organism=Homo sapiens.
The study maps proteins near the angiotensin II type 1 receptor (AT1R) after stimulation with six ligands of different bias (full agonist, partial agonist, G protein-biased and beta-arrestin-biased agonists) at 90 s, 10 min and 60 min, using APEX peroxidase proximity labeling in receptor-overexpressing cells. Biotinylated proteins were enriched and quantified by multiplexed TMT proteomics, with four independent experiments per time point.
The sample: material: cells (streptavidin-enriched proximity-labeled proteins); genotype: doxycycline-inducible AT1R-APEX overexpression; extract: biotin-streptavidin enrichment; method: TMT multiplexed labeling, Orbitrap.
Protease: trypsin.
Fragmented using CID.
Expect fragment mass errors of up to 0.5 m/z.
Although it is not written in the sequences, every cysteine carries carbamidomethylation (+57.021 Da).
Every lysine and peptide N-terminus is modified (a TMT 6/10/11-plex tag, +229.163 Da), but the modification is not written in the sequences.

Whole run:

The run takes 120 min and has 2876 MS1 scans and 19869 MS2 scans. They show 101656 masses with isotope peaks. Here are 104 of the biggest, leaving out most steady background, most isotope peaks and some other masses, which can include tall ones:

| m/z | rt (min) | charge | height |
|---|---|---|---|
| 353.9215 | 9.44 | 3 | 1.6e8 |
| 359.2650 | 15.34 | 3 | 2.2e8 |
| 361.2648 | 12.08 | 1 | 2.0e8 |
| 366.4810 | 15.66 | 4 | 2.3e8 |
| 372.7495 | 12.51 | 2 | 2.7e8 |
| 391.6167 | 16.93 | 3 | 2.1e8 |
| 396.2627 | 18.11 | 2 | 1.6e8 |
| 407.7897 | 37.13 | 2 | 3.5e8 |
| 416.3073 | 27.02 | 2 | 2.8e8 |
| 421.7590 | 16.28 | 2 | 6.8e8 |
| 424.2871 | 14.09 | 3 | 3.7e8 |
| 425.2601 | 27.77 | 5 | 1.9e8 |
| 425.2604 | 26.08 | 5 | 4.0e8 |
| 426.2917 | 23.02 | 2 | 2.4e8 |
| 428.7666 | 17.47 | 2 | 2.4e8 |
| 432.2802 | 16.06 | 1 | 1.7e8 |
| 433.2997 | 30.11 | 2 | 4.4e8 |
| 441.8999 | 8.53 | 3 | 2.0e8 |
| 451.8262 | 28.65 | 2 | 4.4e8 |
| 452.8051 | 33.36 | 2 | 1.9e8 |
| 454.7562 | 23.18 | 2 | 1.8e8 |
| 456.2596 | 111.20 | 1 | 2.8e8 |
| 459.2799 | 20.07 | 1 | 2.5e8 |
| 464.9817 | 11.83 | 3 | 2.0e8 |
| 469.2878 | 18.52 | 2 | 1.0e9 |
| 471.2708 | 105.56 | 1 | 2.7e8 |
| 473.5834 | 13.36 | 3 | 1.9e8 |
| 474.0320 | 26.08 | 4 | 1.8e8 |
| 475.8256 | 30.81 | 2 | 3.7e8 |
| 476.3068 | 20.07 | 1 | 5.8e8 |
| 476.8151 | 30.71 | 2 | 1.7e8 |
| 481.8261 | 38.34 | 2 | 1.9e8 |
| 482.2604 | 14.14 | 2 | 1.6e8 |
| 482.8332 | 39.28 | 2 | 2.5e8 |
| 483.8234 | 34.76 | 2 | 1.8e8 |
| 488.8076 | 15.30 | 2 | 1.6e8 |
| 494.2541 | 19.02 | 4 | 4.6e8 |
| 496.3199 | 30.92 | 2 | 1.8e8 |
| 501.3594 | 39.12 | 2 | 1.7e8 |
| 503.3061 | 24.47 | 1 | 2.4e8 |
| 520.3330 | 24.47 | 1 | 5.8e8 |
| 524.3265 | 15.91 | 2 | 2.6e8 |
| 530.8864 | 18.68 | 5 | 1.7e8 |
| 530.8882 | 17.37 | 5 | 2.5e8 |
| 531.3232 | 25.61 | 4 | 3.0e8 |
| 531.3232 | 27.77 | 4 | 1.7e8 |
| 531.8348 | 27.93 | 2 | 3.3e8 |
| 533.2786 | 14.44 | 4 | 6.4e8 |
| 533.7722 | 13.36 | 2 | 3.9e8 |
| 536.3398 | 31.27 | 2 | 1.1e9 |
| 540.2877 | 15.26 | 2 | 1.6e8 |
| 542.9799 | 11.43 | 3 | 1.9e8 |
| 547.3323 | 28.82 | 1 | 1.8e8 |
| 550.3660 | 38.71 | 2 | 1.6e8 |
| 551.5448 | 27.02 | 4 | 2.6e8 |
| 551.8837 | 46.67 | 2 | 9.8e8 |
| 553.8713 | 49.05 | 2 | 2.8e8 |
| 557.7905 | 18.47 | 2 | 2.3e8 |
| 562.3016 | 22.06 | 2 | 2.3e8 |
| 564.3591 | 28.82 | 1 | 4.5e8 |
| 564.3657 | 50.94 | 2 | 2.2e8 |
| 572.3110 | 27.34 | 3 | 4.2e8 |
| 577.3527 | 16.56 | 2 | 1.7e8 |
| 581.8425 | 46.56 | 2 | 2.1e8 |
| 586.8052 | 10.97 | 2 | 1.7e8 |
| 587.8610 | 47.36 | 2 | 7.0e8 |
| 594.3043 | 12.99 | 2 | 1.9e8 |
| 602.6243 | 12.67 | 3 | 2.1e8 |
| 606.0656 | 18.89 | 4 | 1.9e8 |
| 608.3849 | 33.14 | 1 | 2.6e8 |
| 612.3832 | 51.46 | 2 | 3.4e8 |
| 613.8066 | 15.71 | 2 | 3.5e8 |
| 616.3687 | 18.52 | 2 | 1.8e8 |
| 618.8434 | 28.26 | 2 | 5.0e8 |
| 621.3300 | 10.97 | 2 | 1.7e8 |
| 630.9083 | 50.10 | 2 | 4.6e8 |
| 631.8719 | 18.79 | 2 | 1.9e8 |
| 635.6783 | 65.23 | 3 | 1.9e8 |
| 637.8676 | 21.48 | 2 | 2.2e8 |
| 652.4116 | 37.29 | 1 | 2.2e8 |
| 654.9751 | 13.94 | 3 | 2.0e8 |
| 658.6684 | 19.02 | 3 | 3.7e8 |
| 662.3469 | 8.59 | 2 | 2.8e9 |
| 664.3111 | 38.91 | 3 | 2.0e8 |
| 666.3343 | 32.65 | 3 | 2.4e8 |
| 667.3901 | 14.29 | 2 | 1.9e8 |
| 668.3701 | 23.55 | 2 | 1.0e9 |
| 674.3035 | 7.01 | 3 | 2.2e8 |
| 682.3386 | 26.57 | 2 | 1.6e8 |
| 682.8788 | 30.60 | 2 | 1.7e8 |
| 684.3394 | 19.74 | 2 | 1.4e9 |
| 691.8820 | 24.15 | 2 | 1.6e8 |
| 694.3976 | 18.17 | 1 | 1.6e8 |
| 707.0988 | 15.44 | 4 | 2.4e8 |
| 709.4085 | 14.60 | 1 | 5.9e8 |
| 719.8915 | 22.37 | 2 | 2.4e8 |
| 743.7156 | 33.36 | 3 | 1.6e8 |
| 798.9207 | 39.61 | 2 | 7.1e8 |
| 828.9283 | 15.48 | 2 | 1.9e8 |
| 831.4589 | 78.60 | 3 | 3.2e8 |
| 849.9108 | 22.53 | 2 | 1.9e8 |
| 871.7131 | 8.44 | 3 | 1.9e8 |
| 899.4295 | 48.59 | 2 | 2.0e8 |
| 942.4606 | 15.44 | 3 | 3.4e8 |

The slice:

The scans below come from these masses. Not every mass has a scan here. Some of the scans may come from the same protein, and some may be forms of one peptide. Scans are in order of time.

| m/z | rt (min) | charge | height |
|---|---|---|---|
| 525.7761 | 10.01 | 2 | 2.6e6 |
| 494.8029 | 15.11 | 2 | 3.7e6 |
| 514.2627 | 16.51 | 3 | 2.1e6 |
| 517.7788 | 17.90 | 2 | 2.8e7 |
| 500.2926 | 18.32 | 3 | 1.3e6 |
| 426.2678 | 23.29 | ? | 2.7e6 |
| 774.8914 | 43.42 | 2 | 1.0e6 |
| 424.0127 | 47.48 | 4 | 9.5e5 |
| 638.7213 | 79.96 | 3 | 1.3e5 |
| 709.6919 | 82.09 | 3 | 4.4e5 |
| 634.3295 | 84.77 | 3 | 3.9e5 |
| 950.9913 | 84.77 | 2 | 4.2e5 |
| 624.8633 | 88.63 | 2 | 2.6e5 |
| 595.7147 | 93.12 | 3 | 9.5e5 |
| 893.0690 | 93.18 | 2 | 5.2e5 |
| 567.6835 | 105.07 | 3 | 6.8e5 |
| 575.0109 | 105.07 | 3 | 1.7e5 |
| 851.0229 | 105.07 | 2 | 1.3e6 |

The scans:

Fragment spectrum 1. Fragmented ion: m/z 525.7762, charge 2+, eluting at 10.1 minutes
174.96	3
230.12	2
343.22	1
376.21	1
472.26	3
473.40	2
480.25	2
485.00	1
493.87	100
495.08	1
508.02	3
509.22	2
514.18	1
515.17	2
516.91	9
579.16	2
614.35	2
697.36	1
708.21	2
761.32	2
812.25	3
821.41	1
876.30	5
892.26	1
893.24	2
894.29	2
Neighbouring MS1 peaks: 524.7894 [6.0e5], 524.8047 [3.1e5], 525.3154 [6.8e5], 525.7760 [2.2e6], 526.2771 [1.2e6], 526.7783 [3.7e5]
Peaks accounted for:
- y1, 174.96
- b1, 343.22
- b2, 472.26
- y4, 508.02
- prec-18^2, 516.91
- b5, 761.32
- b6, 876.30
Leading candidate: IEAAM[+15.9949]DR (confidence 99%)
Source protein: Afadin (AFDN, P55196)

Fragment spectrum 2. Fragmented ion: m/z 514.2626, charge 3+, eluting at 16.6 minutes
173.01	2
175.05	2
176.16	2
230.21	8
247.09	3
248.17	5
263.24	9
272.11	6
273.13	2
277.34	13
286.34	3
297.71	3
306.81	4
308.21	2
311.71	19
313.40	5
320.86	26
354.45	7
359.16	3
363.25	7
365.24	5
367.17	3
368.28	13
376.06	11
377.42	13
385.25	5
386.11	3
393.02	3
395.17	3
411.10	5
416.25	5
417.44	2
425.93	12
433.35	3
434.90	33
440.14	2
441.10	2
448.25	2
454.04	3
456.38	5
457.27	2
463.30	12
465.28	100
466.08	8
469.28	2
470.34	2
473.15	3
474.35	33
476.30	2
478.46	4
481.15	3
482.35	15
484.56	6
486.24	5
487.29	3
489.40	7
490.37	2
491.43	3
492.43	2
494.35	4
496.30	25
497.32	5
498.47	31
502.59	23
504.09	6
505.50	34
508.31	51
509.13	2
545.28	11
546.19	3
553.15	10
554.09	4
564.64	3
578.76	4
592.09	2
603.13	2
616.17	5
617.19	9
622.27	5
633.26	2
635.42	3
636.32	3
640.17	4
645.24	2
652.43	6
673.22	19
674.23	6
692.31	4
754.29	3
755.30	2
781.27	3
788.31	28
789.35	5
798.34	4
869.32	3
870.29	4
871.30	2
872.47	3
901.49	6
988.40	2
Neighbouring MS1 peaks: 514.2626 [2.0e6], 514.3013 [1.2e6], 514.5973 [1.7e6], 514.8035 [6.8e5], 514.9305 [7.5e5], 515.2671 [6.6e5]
Peaks accounted for:
- y1, 175.05
- y2, 272.11
- b3^2, 277.34
- b4^2, 320.86
- b1, 359.16
- y3-17 or b5-18^2, 368.28
- y10^3, 376.06
- b5^2, 377.42
- y3, 385.25
- b2, 416.25
- b2 iso1, 417.44
- b6-18^2, 425.93
- b6^2, 434.90
- b7^2, 463.30
- b8^2, 498.47
- prec-18^3, 508.31
- y4, 545.28
- y4 iso1, 546.19
- b3, 553.15
- b3 iso1, 554.09
- y5, 616.17
- b4, 640.17
- y6, 673.22
- y6 iso1, 674.23
- y7, 788.31
- y7 iso1, 789.35
- y8, 901.49
- y9, 988.40
Leading candidate: EGHSLDGACIPR (confidence 99%)
Source protein: Uncharacterized protein KIAA1671 (KIAA1671, Q9BY89)

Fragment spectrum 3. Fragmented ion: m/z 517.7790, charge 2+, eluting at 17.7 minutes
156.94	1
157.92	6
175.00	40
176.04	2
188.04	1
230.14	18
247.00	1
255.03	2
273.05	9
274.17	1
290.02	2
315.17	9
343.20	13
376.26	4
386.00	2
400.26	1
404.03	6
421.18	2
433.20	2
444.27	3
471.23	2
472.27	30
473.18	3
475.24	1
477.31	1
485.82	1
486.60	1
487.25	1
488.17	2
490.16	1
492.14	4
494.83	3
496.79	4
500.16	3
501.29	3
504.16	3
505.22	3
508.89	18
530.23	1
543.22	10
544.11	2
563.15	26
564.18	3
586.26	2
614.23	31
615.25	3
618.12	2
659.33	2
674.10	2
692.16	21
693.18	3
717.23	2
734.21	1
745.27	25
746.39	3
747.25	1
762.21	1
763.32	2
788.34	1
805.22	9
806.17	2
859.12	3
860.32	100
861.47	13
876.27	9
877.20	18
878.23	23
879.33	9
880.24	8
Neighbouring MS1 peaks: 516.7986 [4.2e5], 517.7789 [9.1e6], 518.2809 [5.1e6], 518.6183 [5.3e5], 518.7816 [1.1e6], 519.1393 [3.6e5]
Compared with scan 1, this peptide measures about 15.99 Da lighter. Recurring here: that scan's b1, b2 and y1. Shifted by that mass: scan 1's b5 to 745.27, b6 to 860.32, y4 to 492.14.
Peaks accounted for:
- y1-17, 157.92
- y1, 175.00
- y2-17 or y5-18^2, 273.05
- y2, 290.02
- a1, 315.17
- b1, 343.20
- y3-17, 404.03
- a2, 444.27
- b2, 472.27
- b2 iso1, 473.18
- y4, 492.14
- prec-18^2, 508.89
- b3, 543.22
- b3 iso1, 544.11
- y5, 563.15
- y5 iso1, 564.18
- a4, 586.26
- b4, 614.23
- b4 iso1, 615.25
- y6-18, 674.10
- y6, 692.16
- y6 iso1, 693.18
- b5, 745.27
- b5 iso1, 746.39
- b6, 860.32
- b6 iso1, 861.47
Leading candidate: IEAAMDR (confidence 99%)
Source protein: Afadin (AFDN, P55196)

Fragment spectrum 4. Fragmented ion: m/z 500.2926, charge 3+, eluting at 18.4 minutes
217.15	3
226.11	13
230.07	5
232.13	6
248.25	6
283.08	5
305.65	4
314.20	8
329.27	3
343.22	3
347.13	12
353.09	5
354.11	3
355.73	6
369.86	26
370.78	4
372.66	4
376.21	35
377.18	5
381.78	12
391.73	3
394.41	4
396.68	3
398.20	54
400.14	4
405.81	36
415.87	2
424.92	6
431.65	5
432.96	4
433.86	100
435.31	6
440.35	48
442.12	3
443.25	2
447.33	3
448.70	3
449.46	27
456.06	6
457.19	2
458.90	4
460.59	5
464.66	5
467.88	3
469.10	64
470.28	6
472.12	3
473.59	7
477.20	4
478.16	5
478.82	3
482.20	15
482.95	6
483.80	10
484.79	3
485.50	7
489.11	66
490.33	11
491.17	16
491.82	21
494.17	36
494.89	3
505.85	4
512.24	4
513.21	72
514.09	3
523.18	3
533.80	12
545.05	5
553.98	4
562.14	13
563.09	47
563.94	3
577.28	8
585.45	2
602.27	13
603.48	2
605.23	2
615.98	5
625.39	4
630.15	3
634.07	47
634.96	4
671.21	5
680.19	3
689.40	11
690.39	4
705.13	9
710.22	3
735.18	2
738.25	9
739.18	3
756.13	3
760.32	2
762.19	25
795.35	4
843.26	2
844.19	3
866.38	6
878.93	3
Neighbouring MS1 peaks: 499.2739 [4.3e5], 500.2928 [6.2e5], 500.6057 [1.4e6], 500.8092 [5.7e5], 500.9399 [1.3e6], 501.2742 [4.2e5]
Peaks accounted for:
- y1, 376.21
- y1 iso1, 377.18
- b5^2, 405.81
- b6-18^2, 440.35
- b6^2, 449.46
- y2, 489.11
- prec-18^3, 494.17
- y3, 602.27
- y4, 689.40
- y4 iso1, 690.39
- y5, 760.32
Leading candidate: EHENASILK (confidence 95%)
Source protein: Uncharacterized protein KIAA1671 (KIAA1671, Q9BY89)

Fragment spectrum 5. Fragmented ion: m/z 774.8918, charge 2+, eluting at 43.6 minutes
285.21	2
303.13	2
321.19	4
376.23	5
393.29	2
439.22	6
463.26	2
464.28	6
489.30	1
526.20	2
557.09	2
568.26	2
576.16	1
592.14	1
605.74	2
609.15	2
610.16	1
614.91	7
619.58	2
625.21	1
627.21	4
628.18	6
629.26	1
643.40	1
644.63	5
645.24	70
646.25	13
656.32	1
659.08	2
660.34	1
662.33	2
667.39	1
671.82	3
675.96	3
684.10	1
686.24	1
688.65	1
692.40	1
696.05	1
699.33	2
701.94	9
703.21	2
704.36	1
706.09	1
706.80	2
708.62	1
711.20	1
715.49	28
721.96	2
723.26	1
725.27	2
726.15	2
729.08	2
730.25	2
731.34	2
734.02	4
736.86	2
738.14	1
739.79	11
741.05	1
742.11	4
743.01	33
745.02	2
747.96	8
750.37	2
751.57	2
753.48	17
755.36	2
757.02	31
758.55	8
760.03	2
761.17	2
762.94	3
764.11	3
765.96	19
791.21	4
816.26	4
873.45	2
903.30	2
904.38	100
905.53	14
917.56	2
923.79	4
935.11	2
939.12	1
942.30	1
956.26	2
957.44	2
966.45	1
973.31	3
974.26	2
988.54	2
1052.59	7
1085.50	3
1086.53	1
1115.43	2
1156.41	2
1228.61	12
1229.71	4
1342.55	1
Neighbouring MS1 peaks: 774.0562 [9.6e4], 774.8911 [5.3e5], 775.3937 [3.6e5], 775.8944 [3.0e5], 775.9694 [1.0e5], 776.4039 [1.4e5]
Peaks accounted for:
- y3, 321.19
- b2, 464.28
- y6-18, 627.21
- y6-17, 628.18
- y6-17 iso1, 629.26
- y6, 645.24
- y6 iso1, 646.25
- y7, 758.55
- prec-18^2, 765.96
- b5, 791.21
- b6, 904.38
- b6 iso1, 905.53
- y10, 1085.50
- y10 iso1, 1086.53
- b8, 1115.43
- b9, 1228.61
- b9 iso1, 1229.71
Leading candidate: YAPDDIPNINST (confidence 99%)
Source protein: Afadin (AFDN, P55196)

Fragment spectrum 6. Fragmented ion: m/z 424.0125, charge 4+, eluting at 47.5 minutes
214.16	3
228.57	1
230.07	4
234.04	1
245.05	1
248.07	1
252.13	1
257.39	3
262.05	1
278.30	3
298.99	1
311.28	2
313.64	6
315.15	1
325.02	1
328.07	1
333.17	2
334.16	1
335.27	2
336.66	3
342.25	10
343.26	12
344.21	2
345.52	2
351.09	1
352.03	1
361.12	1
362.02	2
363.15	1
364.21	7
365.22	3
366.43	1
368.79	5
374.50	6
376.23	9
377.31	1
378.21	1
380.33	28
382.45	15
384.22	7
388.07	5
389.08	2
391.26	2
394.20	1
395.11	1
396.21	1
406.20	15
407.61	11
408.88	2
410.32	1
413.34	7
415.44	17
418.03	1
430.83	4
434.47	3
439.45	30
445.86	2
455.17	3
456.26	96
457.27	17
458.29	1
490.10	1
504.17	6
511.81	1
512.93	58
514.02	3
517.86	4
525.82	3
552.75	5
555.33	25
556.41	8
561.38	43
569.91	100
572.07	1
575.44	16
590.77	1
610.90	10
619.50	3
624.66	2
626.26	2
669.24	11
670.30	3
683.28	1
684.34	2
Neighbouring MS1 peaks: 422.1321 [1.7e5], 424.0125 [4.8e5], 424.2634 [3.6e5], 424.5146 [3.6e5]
Peaks accounted for:
- y6^3, 342.25
- b1, 343.26
- y1, 376.23
- y1 iso1, 377.31
- y7^3, 380.33
- y4^2, 382.45
- y5^2, 439.45
- b2, 456.26
- b2 iso1, 457.27
- y6^2, 512.93
- b3, 555.33
- b3 iso1, 556.41
- y7^2, 569.91
- y3, 626.26
- b4, 669.24
- b4 iso1, 670.30
Leading candidate: LLVNFNHIHK (confidence 99%)
Source protein: Phosphatidylinositol 4-kinase alpha (PI4KA, P42356)

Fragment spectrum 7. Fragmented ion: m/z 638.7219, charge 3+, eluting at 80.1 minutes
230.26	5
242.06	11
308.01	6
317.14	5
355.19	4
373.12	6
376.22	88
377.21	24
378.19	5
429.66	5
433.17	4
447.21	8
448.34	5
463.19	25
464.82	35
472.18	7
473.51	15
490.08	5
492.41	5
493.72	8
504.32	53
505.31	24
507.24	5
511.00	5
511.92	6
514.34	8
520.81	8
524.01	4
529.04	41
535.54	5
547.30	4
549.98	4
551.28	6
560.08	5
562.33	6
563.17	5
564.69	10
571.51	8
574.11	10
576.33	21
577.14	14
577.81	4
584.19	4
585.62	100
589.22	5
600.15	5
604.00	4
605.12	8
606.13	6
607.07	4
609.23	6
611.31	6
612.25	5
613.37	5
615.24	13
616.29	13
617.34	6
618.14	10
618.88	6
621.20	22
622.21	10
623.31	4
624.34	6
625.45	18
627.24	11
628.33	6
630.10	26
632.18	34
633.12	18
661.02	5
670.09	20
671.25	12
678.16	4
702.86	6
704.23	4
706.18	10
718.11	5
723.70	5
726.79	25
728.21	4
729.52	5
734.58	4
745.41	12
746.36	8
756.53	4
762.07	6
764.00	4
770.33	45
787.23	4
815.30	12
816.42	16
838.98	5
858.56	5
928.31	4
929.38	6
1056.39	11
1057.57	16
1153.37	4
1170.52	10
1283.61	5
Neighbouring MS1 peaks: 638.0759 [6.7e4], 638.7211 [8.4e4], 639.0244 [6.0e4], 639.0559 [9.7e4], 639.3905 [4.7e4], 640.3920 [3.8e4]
Peaks accounted for:
- y1, 376.22
- y1 iso1, 377.21
- b6^2, 464.82
- y6^2, 493.72
- y2, 504.32
- y2 iso1, 505.31
- b7^2, 529.04
- b8-18^2, 576.33
- b8^2, 585.62
- y3-17, 615.24
- y3, 632.18
- y3 iso1, 633.12
- b10^2, 706.18
- y4, 745.41
- b11^2, 770.33
- b5, 815.30
- y5, 858.56
Leading candidate: VM[+15.9949]EPILQILQQK (confidence 99%)
Source protein: Phosphatidylinositol 4-kinase alpha (PI4KA, P42356)

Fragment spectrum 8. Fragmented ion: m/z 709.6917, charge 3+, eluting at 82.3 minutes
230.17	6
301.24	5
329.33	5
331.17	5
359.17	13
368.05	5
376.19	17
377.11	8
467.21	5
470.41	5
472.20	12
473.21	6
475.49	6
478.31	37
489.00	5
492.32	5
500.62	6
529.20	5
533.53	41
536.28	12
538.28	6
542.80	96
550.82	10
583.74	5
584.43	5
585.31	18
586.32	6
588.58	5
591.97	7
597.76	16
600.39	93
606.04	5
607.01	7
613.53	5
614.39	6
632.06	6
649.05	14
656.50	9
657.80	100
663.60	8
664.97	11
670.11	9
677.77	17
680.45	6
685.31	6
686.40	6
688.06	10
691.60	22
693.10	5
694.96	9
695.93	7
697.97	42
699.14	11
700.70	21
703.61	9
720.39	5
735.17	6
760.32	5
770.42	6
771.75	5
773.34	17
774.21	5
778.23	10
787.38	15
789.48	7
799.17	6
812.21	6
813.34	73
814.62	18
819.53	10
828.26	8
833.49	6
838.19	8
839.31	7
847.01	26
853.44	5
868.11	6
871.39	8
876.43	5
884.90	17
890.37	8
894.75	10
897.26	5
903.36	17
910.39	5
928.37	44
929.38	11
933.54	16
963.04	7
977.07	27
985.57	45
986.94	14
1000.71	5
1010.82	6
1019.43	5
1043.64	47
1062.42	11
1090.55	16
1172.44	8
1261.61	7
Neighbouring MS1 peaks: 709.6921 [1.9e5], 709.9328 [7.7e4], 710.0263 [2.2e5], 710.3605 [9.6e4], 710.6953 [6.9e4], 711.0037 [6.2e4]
Peaks accounted for:
- a1, 331.17
- b1, 359.17
- y7^2, 467.21
- b2, 472.20
- y8^2, 542.80
- b3, 585.31
- b3 iso1, 586.32
- b8^2, 597.76
- y9^2, 600.39
- y10^2, 657.80
- b9^2, 677.77
- prec-18^3, 703.61
- y12^2, 771.75
- y6, 773.34
- y6 iso1, 774.21
- b5, 813.34
- y13^2, 828.26
- b12^2, 847.01
- y14^2, 884.90
- b13^2, 903.36
- b6-18, 910.39
- b6, 928.37
- b6 iso1, 929.38
- b14^2, 977.07
Leading candidate: EIILDDDECPLQIFR, carrying a sodium ion in place of a proton (+21.982 Da) at an undetermined site (confidence 90%)
Source protein: Afadin (AFDN, P55196)

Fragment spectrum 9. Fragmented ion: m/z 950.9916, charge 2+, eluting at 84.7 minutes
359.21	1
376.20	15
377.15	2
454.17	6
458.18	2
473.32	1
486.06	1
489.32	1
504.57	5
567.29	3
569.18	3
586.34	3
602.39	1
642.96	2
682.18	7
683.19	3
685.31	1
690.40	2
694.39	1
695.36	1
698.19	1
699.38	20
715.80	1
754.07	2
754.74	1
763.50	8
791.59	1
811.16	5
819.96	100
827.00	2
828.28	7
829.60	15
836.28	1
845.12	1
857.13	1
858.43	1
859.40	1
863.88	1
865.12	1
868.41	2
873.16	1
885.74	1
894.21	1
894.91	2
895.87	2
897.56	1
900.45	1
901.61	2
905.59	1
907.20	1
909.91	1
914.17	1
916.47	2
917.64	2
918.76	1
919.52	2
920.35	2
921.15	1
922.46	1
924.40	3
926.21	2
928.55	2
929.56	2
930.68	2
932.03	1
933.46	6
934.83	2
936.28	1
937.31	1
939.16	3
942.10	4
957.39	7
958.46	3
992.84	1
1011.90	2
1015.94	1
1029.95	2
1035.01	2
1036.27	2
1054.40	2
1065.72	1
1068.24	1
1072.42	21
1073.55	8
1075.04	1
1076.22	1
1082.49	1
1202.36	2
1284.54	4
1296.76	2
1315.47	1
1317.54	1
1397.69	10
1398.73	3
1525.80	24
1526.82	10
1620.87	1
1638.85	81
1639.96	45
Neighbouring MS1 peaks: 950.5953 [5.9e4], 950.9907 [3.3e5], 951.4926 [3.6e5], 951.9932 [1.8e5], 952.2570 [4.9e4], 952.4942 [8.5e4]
Peaks accounted for:
- y3, 376.20
- y3 iso1, 377.15
- b3-17, 569.18
- b3, 586.34
- b4, 699.38
- b5, 828.28
- y7, 829.60
- prec-18^2, 942.10
- b6, 957.39
- b6 iso1, 958.46
- b7, 1072.42
- y10, 1202.36
- b9, 1284.54
- b10, 1397.69
- b10 iso1, 1398.73
- b11, 1525.80
- b11 iso1, 1526.82
- b12, 1638.85
- b12 iso1, 1639.96
Leading candidate: EVQLEEDPDLQLPF (confidence 99%)
Source protein: Afadin (AFDN, P55196)

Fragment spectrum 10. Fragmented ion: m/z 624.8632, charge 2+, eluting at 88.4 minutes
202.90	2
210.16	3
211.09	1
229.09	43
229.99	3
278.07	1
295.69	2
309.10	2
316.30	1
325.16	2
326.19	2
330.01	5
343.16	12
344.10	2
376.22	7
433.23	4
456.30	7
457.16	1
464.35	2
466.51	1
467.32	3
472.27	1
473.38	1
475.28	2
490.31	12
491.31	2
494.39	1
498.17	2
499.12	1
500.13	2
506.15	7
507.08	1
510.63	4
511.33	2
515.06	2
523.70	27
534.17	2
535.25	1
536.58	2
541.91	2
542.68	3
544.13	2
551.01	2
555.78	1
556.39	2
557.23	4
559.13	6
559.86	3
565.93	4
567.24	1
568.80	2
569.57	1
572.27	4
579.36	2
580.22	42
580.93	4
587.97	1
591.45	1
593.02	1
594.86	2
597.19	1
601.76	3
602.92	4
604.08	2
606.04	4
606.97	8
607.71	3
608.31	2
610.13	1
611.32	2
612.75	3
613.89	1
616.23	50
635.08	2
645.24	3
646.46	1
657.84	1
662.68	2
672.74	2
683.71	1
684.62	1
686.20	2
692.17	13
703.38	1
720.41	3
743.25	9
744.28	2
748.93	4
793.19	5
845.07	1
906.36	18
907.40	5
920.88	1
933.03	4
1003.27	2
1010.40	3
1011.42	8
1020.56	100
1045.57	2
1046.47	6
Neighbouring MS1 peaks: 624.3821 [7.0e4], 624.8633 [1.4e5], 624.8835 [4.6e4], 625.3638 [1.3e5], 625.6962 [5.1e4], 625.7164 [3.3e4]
Peaks accounted for:
- y2, 229.09
- b1 or y3, 343.16
- b2, 456.30
- b2 iso1, 457.16
- y4, 506.15
- y4 iso1, 507.08
- b3, 557.23
- prec-18^2, 616.23
- y5, 692.17
- b4, 743.25
- b4 iso1, 744.28
- y6, 793.19
- y7 or b5, 906.36
- b6, 1020.56
Leading candidate: LITWYNPL (confidence 98%)
Source protein: Phosphatidylinositol 4-kinase alpha (PI4KA, P42356)

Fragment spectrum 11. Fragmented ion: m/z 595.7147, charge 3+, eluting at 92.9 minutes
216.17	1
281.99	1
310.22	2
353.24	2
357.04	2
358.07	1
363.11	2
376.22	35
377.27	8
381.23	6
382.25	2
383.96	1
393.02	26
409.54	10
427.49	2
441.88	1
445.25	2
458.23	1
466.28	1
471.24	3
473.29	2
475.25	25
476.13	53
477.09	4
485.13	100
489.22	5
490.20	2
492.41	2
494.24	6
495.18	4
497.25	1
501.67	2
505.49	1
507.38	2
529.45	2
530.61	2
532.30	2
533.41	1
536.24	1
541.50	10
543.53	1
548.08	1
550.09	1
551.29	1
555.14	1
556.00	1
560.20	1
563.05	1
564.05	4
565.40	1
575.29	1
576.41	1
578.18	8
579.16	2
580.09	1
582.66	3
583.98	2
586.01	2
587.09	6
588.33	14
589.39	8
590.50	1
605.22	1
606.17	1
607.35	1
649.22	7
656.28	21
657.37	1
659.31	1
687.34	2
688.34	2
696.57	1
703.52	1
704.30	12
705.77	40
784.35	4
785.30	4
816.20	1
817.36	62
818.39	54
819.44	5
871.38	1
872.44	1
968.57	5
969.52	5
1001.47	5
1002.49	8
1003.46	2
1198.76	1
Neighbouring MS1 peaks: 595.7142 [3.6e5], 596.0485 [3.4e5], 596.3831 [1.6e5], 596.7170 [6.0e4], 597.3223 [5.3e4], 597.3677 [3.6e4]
Peaks accounted for:
- y1, 376.22
- y1 iso1, 377.27
- y5^2, 393.02
- b5^2, 409.54
- y2, 475.25
- y7^2, 485.13
- y8^2, 541.50
- y3, 588.33
- b10^2, 656.28
- y4, 687.34
- b4, 704.30
- b11^2, 705.77
- y5, 784.35
- b5, 817.36
- y7, 968.57
- b7, 1001.47
Leading candidate: DFLVIPSPVLVK (confidence 99%)
Source protein: Phosphatidylinositol 4-kinase alpha (PI4KA, P42356)

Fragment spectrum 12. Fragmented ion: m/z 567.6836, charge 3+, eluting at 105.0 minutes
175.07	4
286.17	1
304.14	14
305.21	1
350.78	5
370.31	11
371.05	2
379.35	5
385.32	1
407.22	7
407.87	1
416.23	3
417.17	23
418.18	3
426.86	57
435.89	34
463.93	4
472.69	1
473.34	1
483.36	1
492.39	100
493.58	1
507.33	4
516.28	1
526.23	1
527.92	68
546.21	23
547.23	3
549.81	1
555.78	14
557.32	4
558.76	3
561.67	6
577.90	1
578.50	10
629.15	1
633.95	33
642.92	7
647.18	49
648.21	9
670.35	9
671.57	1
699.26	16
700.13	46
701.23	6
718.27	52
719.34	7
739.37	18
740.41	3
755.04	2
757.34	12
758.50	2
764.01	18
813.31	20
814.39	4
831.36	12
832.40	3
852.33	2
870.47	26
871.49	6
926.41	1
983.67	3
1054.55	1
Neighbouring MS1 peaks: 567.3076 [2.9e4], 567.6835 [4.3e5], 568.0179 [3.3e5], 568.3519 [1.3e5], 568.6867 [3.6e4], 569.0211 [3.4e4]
Peaks accounted for:
- y1, 175.07
- y2, 304.14
- y6-18^2, 350.78
- y7-18^2, 407.22
- y3, 417.17
- y3 iso1, 418.18
- b6-18^2, 426.86
- b6^2, 435.89
- b7^2, 492.39
- y9-18^2, 507.33
- b8^2, 527.92
- y4, 546.21
- y4 iso1, 547.23
- b3, 557.32
- prec-18^3, 561.67
- b9^2, 578.50
- b10-18^2, 633.95
- b10^2, 642.92
- y5, 647.18
- y5 iso1, 648.21
- b4, 670.35
- b11^2, 699.26
- y6, 718.27
- y6 iso1, 719.34
- b5-18, 739.37
- b5-18 iso1, 740.41
- b12-18^2, 755.04
- b5, 757.34
- b5 iso1, 758.50
- b12^2, 764.01
- y7-18, 813.31
- y7-18 iso1, 814.39
- y7, 831.36
- y7 iso1, 832.40
- b6, 870.47
- b6 iso1, 871.49
- b7, 983.67
Leading candidate: TLLLSLLATEIER (confidence 99%)
Source protein: Phosphatidylinositol 4-kinase alpha (PI4KA, P42356)

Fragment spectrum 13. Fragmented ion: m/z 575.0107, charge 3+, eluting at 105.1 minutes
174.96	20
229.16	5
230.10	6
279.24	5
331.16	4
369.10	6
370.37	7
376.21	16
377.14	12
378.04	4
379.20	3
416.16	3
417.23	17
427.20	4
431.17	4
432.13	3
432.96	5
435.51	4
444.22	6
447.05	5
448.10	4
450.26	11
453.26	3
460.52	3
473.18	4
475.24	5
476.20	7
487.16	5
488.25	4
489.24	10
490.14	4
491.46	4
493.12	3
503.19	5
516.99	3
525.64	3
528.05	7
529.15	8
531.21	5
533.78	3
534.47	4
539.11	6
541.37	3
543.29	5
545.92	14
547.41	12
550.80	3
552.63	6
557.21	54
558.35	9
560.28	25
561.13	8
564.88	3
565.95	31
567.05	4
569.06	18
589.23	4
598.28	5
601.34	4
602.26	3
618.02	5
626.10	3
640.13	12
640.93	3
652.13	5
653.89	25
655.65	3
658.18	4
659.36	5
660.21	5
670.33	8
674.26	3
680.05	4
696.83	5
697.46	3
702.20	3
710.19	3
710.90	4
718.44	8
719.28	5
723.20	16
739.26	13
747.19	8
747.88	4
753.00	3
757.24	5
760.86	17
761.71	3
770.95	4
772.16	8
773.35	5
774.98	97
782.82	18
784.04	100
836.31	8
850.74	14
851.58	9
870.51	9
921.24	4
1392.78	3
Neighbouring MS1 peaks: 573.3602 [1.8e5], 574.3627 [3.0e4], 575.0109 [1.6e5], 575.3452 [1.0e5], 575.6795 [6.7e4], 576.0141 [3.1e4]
Against scan 12, this peptide measures about 21.98 Da heavier. The peaks in common include that scan's b3, b4, b6, y1 and y3. Shifted by that mass, divided by the ion's charge: that scan's b10^2 to 653.89, b12^2 to 774.98.
Peaks accounted for:
- y1, 174.96
- b1, 331.16
- a2, 416.16
- y3, 417.23
- b2, 444.22
- b3, 557.21
- b3 iso1, 558.35
- prec-18^3, 569.06
- y11^2, 640.13
- b10^2, 653.89
- b4, 670.33
- y12^2, 696.83
- y6-17, 723.20
- b5-18, 739.26
- b12^2, 774.98
- b6, 870.51
- y12, 1392.78
Leading candidate: TLLLSLLATEIER, carrying a sodium ion in place of a proton (+21.982 Da) at an undetermined site (confidence 90%)
Source protein: Phosphatidylinositol 4-kinase alpha (PI4KA, P42356)

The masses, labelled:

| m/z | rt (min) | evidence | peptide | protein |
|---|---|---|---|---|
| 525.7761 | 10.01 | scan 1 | IEAAM[+15.9949]DR | AFDN |
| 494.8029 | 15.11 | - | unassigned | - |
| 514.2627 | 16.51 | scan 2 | EGHSLDGACIPR | KIAA1671 |
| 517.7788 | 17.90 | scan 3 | IEAAMDR | AFDN |
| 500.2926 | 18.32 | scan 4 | EHENASILK | KIAA1671 |
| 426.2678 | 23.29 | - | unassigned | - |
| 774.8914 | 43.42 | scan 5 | YAPDDIPNINST | AFDN |
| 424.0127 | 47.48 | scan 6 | LLVNFNHIHK | PI4KA |
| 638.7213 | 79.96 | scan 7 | VM[+15.9949]EPILQILQQK | PI4KA |
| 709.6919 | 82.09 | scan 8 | EIILDDDECPLQIFR plus a sodium ion in place of a proton (+21.982 Da), site not determined | AFDN |
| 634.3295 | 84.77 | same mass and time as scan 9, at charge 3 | EVQLEEDPDLQLPF | AFDN |
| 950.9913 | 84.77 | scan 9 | EVQLEEDPDLQLPF | AFDN |
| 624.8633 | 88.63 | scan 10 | LITWYNPL | PI4KA |
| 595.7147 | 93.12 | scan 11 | DFLVIPSPVLVK | PI4KA |
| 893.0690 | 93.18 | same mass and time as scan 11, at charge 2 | DFLVIPSPVLVK | PI4KA |
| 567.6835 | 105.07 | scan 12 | TLLLSLLATEIER | PI4KA |
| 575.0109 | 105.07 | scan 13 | TLLLSLLATEIER with a sodium ion in place of a proton (+21.982 Da) (unlocalised) | PI4KA |
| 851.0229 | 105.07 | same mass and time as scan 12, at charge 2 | TLLLSLLATEIER | PI4KA |

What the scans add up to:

- Scans 1, 3, 5, 8 and 9: 4 peptides of Afadin (AFDN, P55196). These scans cover residues 316-330, 858-869, 920-933 and 1292-1298 of its 1824 residues.
- Scans 2 and 4: 2 peptides of Uncharacterized protein KIAA1671 (KIAA1671, Q9BY89). These scans cover residues 546-557 and 1093-1101 of its 1806 residues.
- Scans 6, 7, 10, 11, 12 and 13: 5 peptides of Phosphatidylinositol 4-kinase alpha (PI4KA, P42356). These scans cover residues 509-520, 633-644, 971-980 and 1490-1510 of its 2102 residues.